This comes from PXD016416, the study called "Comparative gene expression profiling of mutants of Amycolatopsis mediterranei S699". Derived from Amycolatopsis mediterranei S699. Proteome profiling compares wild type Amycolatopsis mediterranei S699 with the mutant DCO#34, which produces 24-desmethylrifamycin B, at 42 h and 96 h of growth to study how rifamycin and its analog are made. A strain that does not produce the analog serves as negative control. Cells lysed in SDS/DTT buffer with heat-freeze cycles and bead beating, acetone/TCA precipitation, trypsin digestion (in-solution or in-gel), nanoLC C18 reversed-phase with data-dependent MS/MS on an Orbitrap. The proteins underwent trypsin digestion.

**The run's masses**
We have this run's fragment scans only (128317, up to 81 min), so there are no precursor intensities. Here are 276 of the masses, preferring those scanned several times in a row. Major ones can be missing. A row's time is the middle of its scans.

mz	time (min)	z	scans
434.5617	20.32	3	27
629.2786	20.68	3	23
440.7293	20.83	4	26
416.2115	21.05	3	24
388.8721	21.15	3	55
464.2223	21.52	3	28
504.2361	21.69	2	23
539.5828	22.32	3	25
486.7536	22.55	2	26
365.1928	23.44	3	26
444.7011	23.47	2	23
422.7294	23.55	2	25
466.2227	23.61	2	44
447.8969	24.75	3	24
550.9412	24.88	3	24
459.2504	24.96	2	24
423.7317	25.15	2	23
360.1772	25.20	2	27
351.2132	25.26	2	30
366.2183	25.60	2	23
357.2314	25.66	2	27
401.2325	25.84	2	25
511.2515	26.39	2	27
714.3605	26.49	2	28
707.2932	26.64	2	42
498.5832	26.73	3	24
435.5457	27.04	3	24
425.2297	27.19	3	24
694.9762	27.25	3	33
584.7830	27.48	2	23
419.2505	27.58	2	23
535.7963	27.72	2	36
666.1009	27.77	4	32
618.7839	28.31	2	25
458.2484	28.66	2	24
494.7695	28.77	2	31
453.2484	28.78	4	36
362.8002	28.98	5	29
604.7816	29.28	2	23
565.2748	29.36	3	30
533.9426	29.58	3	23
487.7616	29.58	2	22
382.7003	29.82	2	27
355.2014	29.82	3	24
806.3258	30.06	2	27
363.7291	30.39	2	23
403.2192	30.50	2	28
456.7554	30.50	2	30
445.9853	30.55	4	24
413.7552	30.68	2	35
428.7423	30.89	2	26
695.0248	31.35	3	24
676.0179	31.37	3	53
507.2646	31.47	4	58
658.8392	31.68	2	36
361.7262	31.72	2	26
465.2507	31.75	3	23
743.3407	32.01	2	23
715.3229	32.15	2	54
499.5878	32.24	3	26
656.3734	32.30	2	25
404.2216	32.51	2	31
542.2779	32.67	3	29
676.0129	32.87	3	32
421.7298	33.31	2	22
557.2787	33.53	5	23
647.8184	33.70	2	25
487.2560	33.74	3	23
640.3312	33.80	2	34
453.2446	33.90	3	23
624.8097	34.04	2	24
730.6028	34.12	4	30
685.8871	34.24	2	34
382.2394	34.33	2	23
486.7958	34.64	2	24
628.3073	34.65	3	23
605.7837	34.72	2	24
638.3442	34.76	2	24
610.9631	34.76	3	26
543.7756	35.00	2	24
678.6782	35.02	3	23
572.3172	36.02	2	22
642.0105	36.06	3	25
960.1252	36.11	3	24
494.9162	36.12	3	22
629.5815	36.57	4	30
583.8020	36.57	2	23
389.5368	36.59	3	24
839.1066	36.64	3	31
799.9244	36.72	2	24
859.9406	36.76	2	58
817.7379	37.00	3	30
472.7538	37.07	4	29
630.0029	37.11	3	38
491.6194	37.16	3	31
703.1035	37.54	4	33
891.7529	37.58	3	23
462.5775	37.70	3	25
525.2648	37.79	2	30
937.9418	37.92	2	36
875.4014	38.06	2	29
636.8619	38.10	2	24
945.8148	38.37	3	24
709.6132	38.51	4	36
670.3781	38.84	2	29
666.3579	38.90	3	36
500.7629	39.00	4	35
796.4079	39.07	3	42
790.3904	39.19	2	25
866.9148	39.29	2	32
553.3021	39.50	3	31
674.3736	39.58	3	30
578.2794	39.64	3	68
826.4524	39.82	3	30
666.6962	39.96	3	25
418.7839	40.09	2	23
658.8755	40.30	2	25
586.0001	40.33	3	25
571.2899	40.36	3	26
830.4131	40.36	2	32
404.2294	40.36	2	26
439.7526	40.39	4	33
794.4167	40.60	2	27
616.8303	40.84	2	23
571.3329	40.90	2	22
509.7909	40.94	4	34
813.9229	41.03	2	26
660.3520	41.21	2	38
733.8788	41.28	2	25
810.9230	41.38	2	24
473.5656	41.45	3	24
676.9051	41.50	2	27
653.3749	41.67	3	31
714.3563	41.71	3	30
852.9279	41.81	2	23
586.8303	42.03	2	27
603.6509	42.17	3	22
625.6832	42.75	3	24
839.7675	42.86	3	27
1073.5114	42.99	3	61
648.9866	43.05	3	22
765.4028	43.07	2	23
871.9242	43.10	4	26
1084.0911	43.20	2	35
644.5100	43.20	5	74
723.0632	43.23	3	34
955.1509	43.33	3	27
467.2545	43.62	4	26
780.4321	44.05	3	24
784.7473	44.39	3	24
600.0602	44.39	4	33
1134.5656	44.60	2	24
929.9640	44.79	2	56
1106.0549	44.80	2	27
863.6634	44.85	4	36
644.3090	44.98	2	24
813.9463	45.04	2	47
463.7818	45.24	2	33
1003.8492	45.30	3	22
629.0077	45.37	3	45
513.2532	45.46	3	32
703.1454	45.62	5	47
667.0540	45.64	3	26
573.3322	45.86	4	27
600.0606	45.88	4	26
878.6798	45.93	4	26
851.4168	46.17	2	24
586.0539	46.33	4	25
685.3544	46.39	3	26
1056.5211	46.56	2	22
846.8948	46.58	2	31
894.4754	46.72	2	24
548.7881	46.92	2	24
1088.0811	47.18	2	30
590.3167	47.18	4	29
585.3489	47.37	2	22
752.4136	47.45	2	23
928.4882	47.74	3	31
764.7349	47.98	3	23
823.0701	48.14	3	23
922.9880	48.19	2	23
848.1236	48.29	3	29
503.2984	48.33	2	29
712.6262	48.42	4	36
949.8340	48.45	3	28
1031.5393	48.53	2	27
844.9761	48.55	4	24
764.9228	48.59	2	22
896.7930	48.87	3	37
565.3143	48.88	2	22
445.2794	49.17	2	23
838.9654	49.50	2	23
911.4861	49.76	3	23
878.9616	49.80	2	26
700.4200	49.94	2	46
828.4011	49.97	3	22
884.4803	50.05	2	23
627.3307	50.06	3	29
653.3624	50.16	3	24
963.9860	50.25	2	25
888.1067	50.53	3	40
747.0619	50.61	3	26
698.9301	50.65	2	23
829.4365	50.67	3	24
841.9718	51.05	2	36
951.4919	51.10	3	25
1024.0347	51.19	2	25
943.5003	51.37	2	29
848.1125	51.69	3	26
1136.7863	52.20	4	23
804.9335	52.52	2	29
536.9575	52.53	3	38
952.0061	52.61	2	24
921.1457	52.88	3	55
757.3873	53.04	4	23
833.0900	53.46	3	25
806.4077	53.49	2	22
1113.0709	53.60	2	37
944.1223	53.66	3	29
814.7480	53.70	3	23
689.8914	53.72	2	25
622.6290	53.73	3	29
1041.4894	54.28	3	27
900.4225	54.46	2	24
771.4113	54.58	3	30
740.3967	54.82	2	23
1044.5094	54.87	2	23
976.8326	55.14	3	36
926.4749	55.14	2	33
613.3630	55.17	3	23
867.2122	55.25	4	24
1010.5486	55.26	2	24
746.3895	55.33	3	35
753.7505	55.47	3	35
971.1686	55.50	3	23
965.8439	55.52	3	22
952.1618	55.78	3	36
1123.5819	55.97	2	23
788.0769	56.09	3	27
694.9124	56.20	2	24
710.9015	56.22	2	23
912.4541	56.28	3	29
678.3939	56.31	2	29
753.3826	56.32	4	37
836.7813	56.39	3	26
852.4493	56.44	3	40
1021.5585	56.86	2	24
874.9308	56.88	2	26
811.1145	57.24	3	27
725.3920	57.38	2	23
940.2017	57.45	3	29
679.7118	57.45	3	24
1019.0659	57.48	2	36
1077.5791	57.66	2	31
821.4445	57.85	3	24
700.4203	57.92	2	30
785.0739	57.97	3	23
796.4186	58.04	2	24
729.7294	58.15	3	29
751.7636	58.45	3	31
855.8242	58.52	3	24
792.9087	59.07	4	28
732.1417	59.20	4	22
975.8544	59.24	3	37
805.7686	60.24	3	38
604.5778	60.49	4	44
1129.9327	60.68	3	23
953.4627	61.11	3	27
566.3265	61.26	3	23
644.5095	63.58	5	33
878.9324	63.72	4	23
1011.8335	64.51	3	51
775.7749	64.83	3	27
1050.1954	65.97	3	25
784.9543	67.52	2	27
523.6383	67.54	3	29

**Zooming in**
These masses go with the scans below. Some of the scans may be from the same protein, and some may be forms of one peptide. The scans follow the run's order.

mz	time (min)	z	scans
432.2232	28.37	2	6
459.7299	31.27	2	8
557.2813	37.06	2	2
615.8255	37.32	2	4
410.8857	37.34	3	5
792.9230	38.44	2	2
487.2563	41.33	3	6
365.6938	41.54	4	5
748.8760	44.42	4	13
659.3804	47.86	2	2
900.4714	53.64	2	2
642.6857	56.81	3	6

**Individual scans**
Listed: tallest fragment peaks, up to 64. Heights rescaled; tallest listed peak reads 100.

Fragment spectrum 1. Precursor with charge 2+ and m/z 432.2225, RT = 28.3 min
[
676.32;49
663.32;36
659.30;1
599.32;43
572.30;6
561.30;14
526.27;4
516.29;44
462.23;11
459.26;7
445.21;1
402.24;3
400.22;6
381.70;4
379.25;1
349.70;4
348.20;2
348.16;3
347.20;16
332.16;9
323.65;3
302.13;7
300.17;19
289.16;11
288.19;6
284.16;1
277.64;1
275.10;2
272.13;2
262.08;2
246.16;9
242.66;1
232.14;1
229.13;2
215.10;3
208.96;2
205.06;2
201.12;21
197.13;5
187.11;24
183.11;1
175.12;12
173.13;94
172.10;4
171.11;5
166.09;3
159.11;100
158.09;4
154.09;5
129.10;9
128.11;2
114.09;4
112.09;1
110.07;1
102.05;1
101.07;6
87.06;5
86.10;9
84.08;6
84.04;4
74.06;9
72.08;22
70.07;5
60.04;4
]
Peak labels: {"175.12": "y1", "232.14": "y2", "289.16": "y3", "402.24": "y4", "459.26": "y5", "516.29": "y6", "663.32": "y7", "332.16": "y7++", "381.70": "y8++", "201.12": "b2", "348.16": "b3", "158.09": "y1-NH3", "272.13": "y3-NH3", "599.32": "y7-CH4SO", "300.17": "y7-CH4SO++", "323.65": "y7-NH3++", "349.70": "y8-CH4SO++", "183.11": "b2-H2O", "284.16": "b3-CH4SO", "74.06": "a1", "173.13": "a2", "400.22": "p-CH4SO++", "171.11": "int(GI)", "205.06": "int(M[+15.9949]G)", "262.08": "int(M[+15.9949]GG)", "72.08": "V immonium", "86.10": "L/I immonium", "112.09": "R-NH3 immonium"}
Top candidate: TVM[+15.9949]GGIGGR
Probability correct: 99%

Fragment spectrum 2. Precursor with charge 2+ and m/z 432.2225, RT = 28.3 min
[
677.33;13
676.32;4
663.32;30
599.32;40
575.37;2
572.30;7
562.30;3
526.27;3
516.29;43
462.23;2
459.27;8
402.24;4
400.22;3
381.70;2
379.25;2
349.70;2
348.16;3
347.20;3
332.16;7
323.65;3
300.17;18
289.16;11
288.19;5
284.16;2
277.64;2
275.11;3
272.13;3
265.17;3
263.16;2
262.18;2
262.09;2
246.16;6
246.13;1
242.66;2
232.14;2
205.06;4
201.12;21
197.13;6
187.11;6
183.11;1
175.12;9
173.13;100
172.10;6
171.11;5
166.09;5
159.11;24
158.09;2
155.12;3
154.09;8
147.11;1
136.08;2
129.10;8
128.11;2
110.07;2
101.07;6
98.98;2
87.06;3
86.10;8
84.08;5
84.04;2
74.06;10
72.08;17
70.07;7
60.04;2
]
Same precursor as scan 1 and at about the same time. Shared peaks include scan 1's y2, y3, y4, y5, y6, y7, y7++ and y8++.
Peak labels: {"175.12": "y1", "232.14": "y2", "289.16": "y3", "402.24": "y4", "459.27": "y5", "516.29": "y6", "663.32": "y7", "332.16": "y7++", "381.70": "y8++", "201.12": "b2", "348.16": "b3", "158.09": "y1-NH3", "272.13": "y3-NH3", "599.32": "y7-CH4SO", "300.17": "y7-CH4SO++", "323.65": "y7-NH3++", "349.70": "y8-CH4SO++", "183.11": "b2-H2O", "284.16": "b3-CH4SO", "74.06": "a1", "173.13": "a2", "400.22": "p-CH4SO++", "171.11": "int(GI)", "205.06": "int(M[+15.9949]G)", "262.09": "int(M[+15.9949]GG)", "72.08": "V immonium", "86.10": "L/I immonium"}
Top candidate: TVM[+15.9949]GGIGGR
Probability correct: 99%

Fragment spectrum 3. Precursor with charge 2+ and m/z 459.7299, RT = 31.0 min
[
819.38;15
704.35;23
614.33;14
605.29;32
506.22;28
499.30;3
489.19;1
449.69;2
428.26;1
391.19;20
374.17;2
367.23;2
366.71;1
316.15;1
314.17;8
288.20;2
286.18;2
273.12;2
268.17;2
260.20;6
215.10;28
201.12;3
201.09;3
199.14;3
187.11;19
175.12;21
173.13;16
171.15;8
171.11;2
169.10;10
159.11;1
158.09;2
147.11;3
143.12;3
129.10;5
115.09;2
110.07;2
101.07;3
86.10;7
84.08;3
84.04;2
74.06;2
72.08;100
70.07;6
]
Peak labels: {"175.12": "y1", "391.19": "y3", "506.22": "y4", "605.29": "y5", "704.35": "y6", "819.38": "y7", "215.10": "b2", "314.17": "b3", "158.09": "y1-NH3", "273.12": "y2-NH3", "374.17": "y3-NH3", "489.19": "y4-NH3", "187.11": "a2", "286.18": "a3", "171.15": "int(VV-CO)", "199.14": "int(VV)", "316.15": "int(VDT)", "72.08": "V immonium", "74.06": "T immonium"}
Top candidate: VDVVDTDR
Probability correct: 99%

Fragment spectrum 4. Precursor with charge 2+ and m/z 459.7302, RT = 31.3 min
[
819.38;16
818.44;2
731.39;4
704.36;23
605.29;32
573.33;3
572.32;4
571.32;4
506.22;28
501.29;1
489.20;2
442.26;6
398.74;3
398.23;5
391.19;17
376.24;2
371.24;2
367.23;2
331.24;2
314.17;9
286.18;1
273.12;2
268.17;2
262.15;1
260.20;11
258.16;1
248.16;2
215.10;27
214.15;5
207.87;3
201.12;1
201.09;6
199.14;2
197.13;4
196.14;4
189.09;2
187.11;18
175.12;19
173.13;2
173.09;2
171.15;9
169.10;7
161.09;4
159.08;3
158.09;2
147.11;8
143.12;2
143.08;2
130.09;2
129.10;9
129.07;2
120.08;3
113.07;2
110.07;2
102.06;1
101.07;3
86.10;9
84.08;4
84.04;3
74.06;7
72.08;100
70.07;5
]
Same precursor as scan 3 and at about the same time. Shared peaks include that scan's b2, b3, y1, y3, y4, y5, y6 and y7.
Peak labels: {"175.12": "y1", "391.19": "y3", "506.22": "y4", "605.29": "y5", "704.36": "y6", "819.38": "y7", "215.10": "b2", "314.17": "b3", "158.09": "y1-NH3", "273.12": "y2-NH3", "187.11": "a2", "286.18": "a3", "171.15": "int(VV-CO)", "199.14": "int(VV)", "72.08": "V immonium", "74.06": "T immonium"}
Top candidate: VDVVDTDR
Probability correct: 99%

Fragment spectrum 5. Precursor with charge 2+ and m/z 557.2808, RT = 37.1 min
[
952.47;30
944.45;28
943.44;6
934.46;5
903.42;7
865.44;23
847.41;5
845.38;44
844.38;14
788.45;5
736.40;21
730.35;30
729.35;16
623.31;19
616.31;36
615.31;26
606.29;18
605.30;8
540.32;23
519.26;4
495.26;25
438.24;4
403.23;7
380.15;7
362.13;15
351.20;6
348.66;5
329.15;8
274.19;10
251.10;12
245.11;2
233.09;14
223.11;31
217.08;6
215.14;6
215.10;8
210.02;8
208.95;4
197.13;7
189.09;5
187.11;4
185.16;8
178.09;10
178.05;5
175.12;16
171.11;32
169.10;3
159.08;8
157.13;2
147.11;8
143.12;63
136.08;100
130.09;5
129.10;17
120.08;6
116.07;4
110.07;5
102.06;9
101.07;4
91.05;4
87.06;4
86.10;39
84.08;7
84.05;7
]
Peak labels: {"175.12": "y1", "274.19": "y2", "403.23": "y3", "615.31": "y5", "729.35": "y6", "844.38": "y7", "943.44": "y8", "171.11": "b2", "143.12": "a2", "329.15": "int(VDN)", "84.05": "E-H2O immonium", "86.10": "L/I immonium", "87.06": "N immonium", "102.06": "E immonium"}
Top candidate: GIVDNPDEVR
Probability correct: 99%

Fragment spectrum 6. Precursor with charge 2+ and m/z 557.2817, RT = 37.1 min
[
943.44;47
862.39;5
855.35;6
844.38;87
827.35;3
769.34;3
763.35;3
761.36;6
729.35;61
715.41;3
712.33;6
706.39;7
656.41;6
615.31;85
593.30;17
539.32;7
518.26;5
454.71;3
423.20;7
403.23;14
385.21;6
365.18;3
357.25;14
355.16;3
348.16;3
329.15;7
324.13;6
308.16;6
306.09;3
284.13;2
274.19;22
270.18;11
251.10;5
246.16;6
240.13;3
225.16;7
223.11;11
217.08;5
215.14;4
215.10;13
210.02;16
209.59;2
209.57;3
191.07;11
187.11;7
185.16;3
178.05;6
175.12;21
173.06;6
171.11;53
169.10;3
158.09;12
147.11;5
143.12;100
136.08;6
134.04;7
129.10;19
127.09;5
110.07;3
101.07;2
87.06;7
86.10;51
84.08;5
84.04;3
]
The same precursor as scan 5 and at about the same time. Recurring here: that scan's b2, y1, y2, y3, y5, y6, y7 and y8.
Peak labels: {"175.12": "y1", "274.19": "y2", "403.23": "y3", "518.26": "y4", "615.31": "y5", "308.16": "y5++", "729.35": "y6", "365.18": "y6++", "844.38": "y7", "943.44": "y8", "171.11": "b2", "270.18": "b3", "385.21": "b4", "712.33": "y6-NH3", "827.35": "y7-NH3", "143.12": "a2", "187.11": "int(VD-CO)", "215.10": "int(VD)", "329.15": "int(VDN)", "84.04": "E-H2O immonium", "86.10": "L/I immonium", "87.06": "N immonium"}
Top candidate: GIVDNPDEVR
Probability correct: 99%

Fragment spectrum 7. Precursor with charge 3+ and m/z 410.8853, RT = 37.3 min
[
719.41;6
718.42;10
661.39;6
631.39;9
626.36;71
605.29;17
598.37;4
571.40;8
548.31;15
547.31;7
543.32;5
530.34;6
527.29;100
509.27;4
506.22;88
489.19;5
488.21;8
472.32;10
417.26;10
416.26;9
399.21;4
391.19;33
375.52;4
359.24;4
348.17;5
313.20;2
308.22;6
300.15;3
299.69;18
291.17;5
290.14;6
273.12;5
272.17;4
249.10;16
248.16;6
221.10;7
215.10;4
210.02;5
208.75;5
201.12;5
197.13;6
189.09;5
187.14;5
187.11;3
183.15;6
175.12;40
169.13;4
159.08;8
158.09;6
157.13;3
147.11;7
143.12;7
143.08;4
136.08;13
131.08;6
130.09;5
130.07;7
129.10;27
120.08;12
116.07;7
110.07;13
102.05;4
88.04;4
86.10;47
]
Against scan 4, the neutral mass is about 312.19 Da heavier. Recurring here: that scan's y1, y3, y4 and y5. Moved by the same mass: scan 4's b2 to 527.29 (b5 here), b3 to 626.36 (b6 here).
Peak labels: {"175.12": "y1", "290.14": "y2", "391.19": "y3", "506.22": "y4", "605.29": "y5", "313.20": "b3", "527.29": "b5", "626.36": "b6", "158.09": "y1-NH3", "273.12": "y2-NH3", "488.21": "y4-H2O", "489.19": "y4-NH3", "129.10": "a2", "598.37": "a6", "187.11": "int(VD-CO)", "215.10": "int(VD)", "88.04": "D immonium"}
Top candidate: GVRVDVVDTDR
Probability correct: 99%

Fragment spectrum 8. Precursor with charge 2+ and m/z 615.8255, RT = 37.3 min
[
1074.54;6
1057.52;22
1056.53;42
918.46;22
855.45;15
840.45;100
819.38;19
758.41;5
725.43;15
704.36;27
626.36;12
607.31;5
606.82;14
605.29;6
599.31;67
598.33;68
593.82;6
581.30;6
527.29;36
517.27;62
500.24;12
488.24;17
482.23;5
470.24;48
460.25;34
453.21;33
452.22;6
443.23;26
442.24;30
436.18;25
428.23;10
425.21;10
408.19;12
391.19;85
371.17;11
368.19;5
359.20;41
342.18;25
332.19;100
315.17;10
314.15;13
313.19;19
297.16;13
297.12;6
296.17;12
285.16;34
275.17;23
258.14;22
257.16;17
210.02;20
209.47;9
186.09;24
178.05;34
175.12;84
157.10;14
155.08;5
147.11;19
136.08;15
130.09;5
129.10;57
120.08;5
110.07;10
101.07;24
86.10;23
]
Same neutral mass as scan 7, in a different charge state and at about the same time. Recurring here: that scan's b3, b5, b6, y1, y3 and y5.
Peak labels: {"175.12": "y1", "391.19": "y3", "605.29": "y5", "704.36": "y6", "819.38": "y7", "918.46": "y8", "1074.54": "y9", "157.10": "b2", "313.19": "b3", "527.29": "b5", "626.36": "b6", "725.43": "b7", "840.45": "b8", "1056.53": "b10", "1057.52": "y9-NH3", "296.17": "b3-NH3", "129.10": "a2", "606.82": "p-H2O++", "607.31": "p-NH3++"}
Top candidate: GVRVDVVDTDR
Probability correct: 99%

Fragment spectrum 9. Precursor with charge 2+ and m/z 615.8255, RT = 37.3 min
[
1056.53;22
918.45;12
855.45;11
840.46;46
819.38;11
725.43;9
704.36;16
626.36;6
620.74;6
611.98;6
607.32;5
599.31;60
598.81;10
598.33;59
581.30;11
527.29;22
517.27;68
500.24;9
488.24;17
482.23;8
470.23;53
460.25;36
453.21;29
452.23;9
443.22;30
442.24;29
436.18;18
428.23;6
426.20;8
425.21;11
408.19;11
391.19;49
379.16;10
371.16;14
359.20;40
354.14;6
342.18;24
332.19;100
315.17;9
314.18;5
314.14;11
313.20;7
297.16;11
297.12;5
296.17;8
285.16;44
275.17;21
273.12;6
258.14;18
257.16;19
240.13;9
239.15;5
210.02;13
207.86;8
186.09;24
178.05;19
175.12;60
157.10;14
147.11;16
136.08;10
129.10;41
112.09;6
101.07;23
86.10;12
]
The same precursor as scan 8 and at about the same time. Shared peaks include scan 8's b7, b8, b10, y1, y3, y6, y7 and y8.
Peak labels: {"175.12": "y1", "391.19": "y3", "704.36": "y6", "819.38": "y7", "918.45": "y8", "157.10": "b2", "313.20": "b3", "527.29": "b5", "626.36": "b6", "725.43": "b7", "840.46": "b8", "1056.53": "b10", "273.12": "y2-NH3", "296.17": "b3-NH3", "129.10": "a2", "112.09": "R-NH3 immonium"}
Top candidate: GVRVDVVDTDR
Probability correct: 99%

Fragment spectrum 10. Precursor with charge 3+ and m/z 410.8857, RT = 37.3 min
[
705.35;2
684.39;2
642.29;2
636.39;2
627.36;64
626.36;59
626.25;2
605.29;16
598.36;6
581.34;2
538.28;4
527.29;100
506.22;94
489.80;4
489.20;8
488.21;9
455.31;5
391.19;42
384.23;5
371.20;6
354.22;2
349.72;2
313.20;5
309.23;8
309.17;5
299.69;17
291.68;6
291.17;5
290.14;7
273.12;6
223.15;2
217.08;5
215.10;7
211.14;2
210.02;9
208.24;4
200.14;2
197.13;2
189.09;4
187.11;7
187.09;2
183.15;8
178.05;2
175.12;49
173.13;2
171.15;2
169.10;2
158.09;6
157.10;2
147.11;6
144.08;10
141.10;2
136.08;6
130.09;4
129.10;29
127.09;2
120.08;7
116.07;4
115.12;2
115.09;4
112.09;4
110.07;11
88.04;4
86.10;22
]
The same neutral mass as scan 8, at another charge and at about the same time. The peaks in common include scan 8's b2, b3, b5, b6, y1, y3 and y5.
Peak labels: {"175.12": "y1", "290.14": "y2", "391.19": "y3", "506.22": "y4", "605.29": "y5", "157.10": "b2", "313.20": "b3", "527.29": "b5", "626.36": "b6", "158.09": "y1-NH3", "273.12": "y2-NH3", "488.21": "y4-H2O", "129.10": "a2", "598.36": "a6", "187.11": "int(VD-CO)", "189.09": "int(DT-CO)", "215.10": "int(VD)", "217.08": "int(DT)", "371.20": "int(RVD)", "88.04": "D immonium", "112.09": "R-NH3 immonium"}
Top candidate: GVRVDVVDTDR
Probability correct: 99%

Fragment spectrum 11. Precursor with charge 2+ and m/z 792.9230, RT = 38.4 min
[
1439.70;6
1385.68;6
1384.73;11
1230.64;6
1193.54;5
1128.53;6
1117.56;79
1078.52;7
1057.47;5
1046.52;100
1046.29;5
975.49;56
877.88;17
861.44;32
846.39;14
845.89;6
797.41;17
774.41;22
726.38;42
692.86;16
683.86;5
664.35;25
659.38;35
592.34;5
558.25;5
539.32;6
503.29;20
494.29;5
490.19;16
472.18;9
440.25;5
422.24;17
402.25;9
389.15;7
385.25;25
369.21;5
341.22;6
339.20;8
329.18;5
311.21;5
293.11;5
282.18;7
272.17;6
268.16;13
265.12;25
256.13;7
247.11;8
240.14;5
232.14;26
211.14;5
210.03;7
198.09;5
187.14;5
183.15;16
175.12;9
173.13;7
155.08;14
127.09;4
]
Peak labels: {"175.12": "y1", "232.14": "y2", "402.25": "y4", "503.29": "y5", "659.38": "y7", "774.41": "y8", "861.44": "y9", "975.49": "y10", "1046.52": "y11", "1117.56": "y12", "1230.64": "y13", "664.35": "y14++", "1384.73": "y15", "692.86": "y15++", "539.32": "b6", "683.86": "y15-H2O++", "240.14": "b3-H2O", "592.34": "b7-H2O", "173.13": "a2", "127.09": "int(GP-CO)", "155.08": "int(GP)", "183.15": "int(PL-CO)", "211.14": "int(PL)", "256.13": "int(TGP)", "268.16": "int(GPL)", "282.18": "int(PLA)", "329.18": "int(TGIG)", "339.20": "int(GPLA)", "369.21": "int(TGPL)"}
Top candidate: VTGPLAANSDGVTGIGR
Probability correct: 99%

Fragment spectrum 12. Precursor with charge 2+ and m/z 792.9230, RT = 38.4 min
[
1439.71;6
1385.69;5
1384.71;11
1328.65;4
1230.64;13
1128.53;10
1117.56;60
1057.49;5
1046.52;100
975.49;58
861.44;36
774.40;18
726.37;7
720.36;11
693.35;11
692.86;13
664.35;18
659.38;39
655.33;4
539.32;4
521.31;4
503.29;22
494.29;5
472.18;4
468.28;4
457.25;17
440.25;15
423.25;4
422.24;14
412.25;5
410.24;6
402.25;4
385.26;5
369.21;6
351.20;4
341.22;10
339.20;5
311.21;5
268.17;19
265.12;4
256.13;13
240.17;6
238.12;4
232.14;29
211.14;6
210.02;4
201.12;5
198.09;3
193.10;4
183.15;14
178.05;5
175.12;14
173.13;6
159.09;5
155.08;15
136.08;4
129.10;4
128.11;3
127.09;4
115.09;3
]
The same precursor as scan 11 and at about the same time. Recurring here: scan 11's y9, y10, y11, y12, y13, y14++, y15 and y15++.
Peak labels: {"175.12": "y1", "232.14": "y2", "402.25": "y4", "503.29": "y5", "659.38": "y7", "774.40": "y8", "861.44": "y9", "975.49": "y10", "1046.52": "y11", "1117.56": "y12", "1230.64": "y13", "664.35": "y14++", "1384.71": "y15", "692.86": "y15++", "201.12": "b2", "468.28": "b5", "539.32": "b6", "521.31": "b6-H2O", "173.13": "a2", "127.09": "int(GP-CO)", "155.08": "int(GP)", "183.15": "int(PL-CO)", "211.14": "int(PL)", "238.12": "int(TGP-H2O)", "256.13": "int(TGP)", "268.17": "int(GPL)", "339.20": "int(GPLA)", "369.21": "int(TGPL)"}
Top candidate: VTGPLAANSDGVTGIGR
Probability correct: 99%

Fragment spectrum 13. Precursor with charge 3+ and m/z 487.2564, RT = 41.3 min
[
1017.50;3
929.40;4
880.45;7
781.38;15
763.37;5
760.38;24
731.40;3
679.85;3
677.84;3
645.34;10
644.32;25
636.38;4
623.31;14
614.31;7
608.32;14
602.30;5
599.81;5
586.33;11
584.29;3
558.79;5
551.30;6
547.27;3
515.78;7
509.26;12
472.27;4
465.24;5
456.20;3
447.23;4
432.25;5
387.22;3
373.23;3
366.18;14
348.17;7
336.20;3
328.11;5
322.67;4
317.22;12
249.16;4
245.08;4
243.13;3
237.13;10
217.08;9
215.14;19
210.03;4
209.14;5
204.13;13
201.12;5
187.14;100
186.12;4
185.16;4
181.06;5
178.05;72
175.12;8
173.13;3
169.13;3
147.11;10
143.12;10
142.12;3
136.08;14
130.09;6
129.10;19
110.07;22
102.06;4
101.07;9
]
Peak labels: {"147.11": "y1", "204.13": "y2", "317.22": "y3", "432.25": "y4", "547.27": "y5", "644.32": "y6", "322.67": "y6++", "781.38": "y7", "880.45": "y8", "1017.50": "y9", "509.26": "y9++", "558.79": "y10++", "623.31": "y11++", "679.85": "y12++", "215.14": "b2", "129.10": "y1-H2O", "130.09": "y1-NH3", "186.12": "y2-H2O", "763.37": "y7-H2O", "614.31": "y11-H2O++", "187.14": "a2", "209.14": "int(VH-CO)", "237.13": "int(VH)", "243.13": "int(LE)", "328.11": "int(PDD)", "336.20": "int(VHV)", "348.17": "int(EVH-H2O)", "366.18": "int(EVH)", "465.24": "int(EVHV)", "102.06": "E immonium", "110.07": "H immonium"}
Top candidate: TLEVHVHPDDLGK
Probability correct: 99%

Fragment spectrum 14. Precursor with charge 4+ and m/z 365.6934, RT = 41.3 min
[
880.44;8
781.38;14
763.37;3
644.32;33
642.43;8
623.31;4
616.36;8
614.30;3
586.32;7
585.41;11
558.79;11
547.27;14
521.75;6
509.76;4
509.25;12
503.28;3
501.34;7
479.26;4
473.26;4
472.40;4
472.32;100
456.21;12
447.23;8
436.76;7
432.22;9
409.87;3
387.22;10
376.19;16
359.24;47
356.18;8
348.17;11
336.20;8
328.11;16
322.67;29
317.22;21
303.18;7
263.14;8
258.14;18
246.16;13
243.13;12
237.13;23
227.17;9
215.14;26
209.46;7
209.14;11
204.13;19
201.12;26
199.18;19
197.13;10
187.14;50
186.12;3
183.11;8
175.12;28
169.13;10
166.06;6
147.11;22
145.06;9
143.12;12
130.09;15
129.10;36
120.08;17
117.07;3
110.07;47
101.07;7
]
The same neutral mass as scan 13, at another charge and at about the same time. Shared peaks include scan 13's y5, y6, y6++, y7, y8, y9++, y10++ and y11++.
Peak labels: {"147.11": "y1", "204.13": "y2", "317.22": "y3", "547.27": "y5", "644.32": "y6", "322.67": "y6++", "781.38": "y7", "880.44": "y8", "509.25": "y9++", "558.79": "y10++", "623.31": "y11++", "215.14": "b2", "129.10": "y1-H2O", "130.09": "y1-NH3", "186.12": "y2-H2O", "763.37": "y7-H2O", "614.30": "y11-H2O++", "197.13": "b2-H2O", "187.14": "a2", "328.11": "int(PDD)", "336.20": "int(VHV)", "473.26": "int(VHVH)", "110.07": "H immonium"}
Top candidate: TLEVHVHPDDLGK
Probability correct: 99%
Likely co-fragmented peptide: SGILIAR (2+, m/z 365.23): b2 145.06, y1 175.12, y2 246.16, b3 258.14, y3 359.24, y4 472.32, y5 585.41, y6 642.43

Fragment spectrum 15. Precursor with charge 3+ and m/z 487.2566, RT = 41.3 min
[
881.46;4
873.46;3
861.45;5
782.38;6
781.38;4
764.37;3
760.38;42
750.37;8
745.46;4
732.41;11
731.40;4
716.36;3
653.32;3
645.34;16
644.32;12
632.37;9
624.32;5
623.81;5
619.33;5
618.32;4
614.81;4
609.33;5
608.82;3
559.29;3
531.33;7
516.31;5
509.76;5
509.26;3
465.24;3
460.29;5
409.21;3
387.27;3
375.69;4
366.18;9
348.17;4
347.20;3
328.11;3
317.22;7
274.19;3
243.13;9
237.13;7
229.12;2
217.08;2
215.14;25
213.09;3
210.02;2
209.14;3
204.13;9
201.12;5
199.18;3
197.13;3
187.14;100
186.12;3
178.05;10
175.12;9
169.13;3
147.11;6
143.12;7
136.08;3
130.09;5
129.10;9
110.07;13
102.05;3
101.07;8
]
The same precursor as scan 13 and at about the same time. The peaks in common include that scan's b2, y1, y2, y3, y6, y7 and y9++.
Peak labels: {"147.11": "y1", "204.13": "y2", "317.22": "y3", "644.32": "y6", "781.38": "y7", "509.26": "y9++", "215.14": "b2", "129.10": "y1-H2O", "130.09": "y1-NH3", "186.12": "y2-H2O", "197.13": "b2-H2O", "187.14": "a2", "328.11": "int(PDD)", "348.17": "int(EVH-H2O)", "366.18": "int(EVH)", "465.24": "int(EVHV)", "102.05": "E immonium", "110.07": "H immonium"}
Top candidate: TLEVHVHPDDLGK
Probability correct: 99%

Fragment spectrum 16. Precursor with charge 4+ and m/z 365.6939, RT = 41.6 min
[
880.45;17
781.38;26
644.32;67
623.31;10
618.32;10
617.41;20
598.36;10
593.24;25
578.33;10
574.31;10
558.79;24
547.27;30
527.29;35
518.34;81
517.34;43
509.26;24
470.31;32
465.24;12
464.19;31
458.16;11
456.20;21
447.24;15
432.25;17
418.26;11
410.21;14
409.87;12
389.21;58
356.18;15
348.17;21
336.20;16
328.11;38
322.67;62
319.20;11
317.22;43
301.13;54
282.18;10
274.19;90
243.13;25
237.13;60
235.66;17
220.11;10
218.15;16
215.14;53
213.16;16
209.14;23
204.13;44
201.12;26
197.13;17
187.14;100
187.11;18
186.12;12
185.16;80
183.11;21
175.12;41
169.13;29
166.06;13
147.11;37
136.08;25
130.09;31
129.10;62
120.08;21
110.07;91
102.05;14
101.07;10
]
The same neutral mass as scan 13, in a different charge state and at about the same time. The peaks in common include that scan's y5, y6, y6++, y7, y8, y9++, y10++ and y11++.
Peak labels: {"147.11": "y1", "204.13": "y2", "317.22": "y3", "432.25": "y4", "547.27": "y5", "644.32": "y6", "322.67": "y6++", "781.38": "y7", "880.45": "y8", "509.26": "y9++", "558.79": "y10++", "623.31": "y11++", "215.14": "b2", "129.10": "y1-H2O", "130.09": "y1-NH3", "186.12": "y2-H2O", "187.11": "y2-NH3", "197.13": "b2-H2O", "187.14": "a2", "328.11": "int(PDD)", "336.20": "int(VHV)", "465.24": "int(EVHV)", "102.05": "E immonium", "110.07": "H immonium"}
Top candidate: TLEVHVHPDDLGK
Probability correct: 99%

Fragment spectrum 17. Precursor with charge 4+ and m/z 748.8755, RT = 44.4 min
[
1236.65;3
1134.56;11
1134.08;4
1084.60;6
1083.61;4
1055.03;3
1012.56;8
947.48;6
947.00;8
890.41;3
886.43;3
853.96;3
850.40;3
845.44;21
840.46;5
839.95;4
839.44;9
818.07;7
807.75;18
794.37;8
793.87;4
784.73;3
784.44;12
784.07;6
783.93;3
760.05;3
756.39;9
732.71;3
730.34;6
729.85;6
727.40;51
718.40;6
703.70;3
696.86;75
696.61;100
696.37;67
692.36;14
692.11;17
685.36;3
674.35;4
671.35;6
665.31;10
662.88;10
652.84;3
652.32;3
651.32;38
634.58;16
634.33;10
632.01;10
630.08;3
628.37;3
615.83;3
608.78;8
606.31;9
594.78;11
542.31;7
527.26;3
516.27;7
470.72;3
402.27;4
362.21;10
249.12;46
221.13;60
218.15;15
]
Peak labels: nothing assigned
Top candidate: no confident match

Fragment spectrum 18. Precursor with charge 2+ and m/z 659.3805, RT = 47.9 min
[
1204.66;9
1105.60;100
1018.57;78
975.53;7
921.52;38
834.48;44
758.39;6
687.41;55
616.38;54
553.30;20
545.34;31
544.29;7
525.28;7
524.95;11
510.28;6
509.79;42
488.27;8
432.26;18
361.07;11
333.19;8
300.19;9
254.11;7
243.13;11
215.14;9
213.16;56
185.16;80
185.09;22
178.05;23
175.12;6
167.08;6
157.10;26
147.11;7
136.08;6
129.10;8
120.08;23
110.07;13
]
Peak labels: {"175.12": "y1", "333.19": "y3", "432.26": "y4", "545.34": "y5", "616.38": "y6", "687.41": "y7", "834.48": "y8", "921.52": "y9", "1018.57": "y10", "509.79": "y10++", "1105.60": "y11", "553.30": "y11++", "1204.66": "y12", "213.16": "b2", "300.19": "b3", "544.29": "y11-H2O++", "185.16": "a2", "157.10": "int(SP-CO)", "167.08": "int(SP-H2O)", "185.09": "int(SP)", "120.08": "F immonium"}
Top candidate: IVSPSFAALVASR
Probability correct: 99%

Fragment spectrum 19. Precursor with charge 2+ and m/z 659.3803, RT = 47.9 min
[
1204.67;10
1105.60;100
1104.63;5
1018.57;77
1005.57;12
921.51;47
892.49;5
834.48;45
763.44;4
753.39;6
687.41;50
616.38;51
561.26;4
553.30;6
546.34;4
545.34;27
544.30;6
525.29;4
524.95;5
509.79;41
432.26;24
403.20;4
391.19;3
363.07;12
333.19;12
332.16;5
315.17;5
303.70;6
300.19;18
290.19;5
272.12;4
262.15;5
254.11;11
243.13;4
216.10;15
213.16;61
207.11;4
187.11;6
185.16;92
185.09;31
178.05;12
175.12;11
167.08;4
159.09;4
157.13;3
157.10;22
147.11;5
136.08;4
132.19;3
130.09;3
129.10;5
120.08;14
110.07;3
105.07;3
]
The same precursor as scan 18 and at about the same time. Shared peaks include that scan's y7, y8, y9, y10, y10++, y11, y11++ and y12.
Peak labels: {"175.12": "y1", "262.15": "y2", "333.19": "y3", "432.26": "y4", "545.34": "y5", "616.38": "y6", "687.41": "y7", "834.48": "y8", "921.51": "y9", "1018.57": "y10", "509.79": "y10++", "1105.60": "y11", "553.30": "y11++", "1204.67": "y12", "213.16": "b2", "300.19": "b3", "544.30": "y11-H2O++", "185.16": "a2", "157.10": "int(SP-CO)", "167.08": "int(SP-H2O)", "185.09": "int(SP)", "187.11": "int(VS)", "254.11": "int(SPS-H2O)", "272.12": "int(SPS)", "332.16": "int(PSF)", "403.20": "int(PSFA)", "120.08": "F immonium"}
Top candidate: IVSPSFAALVASR
Probability correct: 99%
Likely co-fragmented peptide: SQVLETVQLFR (2+, m/z 660.37): b2 216.10, b3 315.17, y6 763.44, y7 892.49, y8 1005.57, y9 1104.63

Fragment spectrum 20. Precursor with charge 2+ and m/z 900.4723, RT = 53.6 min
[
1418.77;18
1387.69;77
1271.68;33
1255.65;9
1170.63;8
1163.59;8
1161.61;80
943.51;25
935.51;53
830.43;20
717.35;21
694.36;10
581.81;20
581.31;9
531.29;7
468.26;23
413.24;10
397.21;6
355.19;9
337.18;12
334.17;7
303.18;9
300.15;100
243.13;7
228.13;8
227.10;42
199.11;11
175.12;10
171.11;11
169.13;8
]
Peak labels: {"175.12": "y1", "303.18": "y2", "935.51": "y8", "468.26": "y8++", "1161.61": "y10", "581.31": "y10++", "1387.69": "y12", "694.36": "y12++", "171.11": "b2", "300.15": "b3", "413.24": "b4", "199.11": "int(PE-CO)", "227.10": "int(PE)", "228.13": "int(VQ)", "243.13": "int(EL)", "397.21": "int(GELP)"}
Top candidate: LGELPEPEPFAAFVQR
Probability correct: 90%

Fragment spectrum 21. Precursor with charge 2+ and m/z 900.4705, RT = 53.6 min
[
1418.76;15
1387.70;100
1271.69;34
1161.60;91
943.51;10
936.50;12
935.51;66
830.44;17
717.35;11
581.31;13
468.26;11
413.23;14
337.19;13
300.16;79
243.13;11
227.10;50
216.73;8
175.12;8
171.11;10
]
Same precursor as scan 20 and at about the same time. The peaks in common include scan 20's b3, b4, y1, y8, y8++, y10, y10++ and y12.
Peak labels: {"175.12": "y1", "935.51": "y8", "468.26": "y8++", "1161.60": "y10", "581.31": "y10++", "1387.70": "y12", "171.11": "b2", "300.16": "b3", "413.23": "b4", "227.10": "int(PE)", "243.13": "int(EL)"}
Top candidate: LGELPEPEPFAAFVQR
Probability correct: 90%

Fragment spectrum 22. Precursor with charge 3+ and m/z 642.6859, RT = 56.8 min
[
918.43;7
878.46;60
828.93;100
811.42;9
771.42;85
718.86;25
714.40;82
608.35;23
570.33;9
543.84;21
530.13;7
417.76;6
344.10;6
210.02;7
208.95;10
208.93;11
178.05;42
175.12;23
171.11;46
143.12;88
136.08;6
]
Against scan 6, this peptide measures about 812.49 Da heavier. The peaks in common include that scan's b2 and y1. Moved by the same mass, divided by the ion's charge: that scan's y5++ to 714.40 (y12++ here), y6++ to 771.42 (y13++ here).
Peak labels: {"175.12": "y1", "543.84": "y9++", "608.35": "y10++", "714.40": "y12++", "771.42": "y13++", "828.93": "y14++", "878.46": "y15++", "171.11": "b2", "143.12": "a2"}
Top candidate: GIVDNPDEVRVELLTTR
Probability correct: 90%

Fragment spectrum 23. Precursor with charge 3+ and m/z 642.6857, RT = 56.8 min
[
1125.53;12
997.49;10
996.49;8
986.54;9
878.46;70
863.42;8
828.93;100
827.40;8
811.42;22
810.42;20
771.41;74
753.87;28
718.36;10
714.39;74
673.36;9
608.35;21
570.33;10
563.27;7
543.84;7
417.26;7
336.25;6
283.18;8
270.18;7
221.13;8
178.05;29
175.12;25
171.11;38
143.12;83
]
The same precursor as scan 22 and at about the same time. The peaks in common include scan 22's b2, y1, y9++, y10++, y12++, y13++, y14++ and y15++.
Peak labels: {"175.12": "y1", "543.84": "y9++", "608.35": "y10++", "714.39": "y12++", "771.41": "y13++", "828.93": "y14++", "878.46": "y15++", "171.11": "b2", "270.18": "b3", "143.12": "a2"}
Top candidate: GIVDNPDEVRVELLTTR
Probability correct: 90%

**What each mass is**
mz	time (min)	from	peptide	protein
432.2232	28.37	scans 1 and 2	TVM[+15.9949]GGIGGR	khpA
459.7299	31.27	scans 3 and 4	VDVVDTDR	khpA
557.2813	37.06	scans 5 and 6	GIVDNPDEVR	khpA
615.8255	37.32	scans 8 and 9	GVRVDVVDTDR	khpA
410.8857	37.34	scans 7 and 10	GVRVDVVDTDR	khpA
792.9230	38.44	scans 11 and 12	VTGPLAANSDGVTGIGR	GTP cyclohydrolase 1 type 2 homolog (A0A9R0NSB6)
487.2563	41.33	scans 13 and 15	TLEVHVHPDDLGK	khpA
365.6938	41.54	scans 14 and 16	TLEVHVHPDDLGK	khpA
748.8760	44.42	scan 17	unlabelled	-
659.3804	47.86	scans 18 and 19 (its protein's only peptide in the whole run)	IVSPSFAALVASR	trmB (rests on one peptide)
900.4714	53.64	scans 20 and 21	LGELPEPEPFAAFVQR	GTP cyclohydrolase 1 type 2 homolog (A0A9R0NSB6)
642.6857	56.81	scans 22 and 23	GIVDNPDEVRVELLTTR	khpA

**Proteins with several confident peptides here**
- Scans 1, 2, 3, 4, 5, 6, 7, 8, 9, 10, 13, 14, 15, 16, 22 and 23: 6 peptides of RNA-binding protein KhpA (khpA, A0A9R0NTS9). These scans cover residues 14-30, 34-46 and 60-79 of its 79 residues.
- Scans 11, 12, 20 and 21: 2 peptides of GTP cyclohydrolase 1 type 2 homolog (RAM_05950, A0A9R0NSB6). These scans cover residues 122-154 of its 273 residues.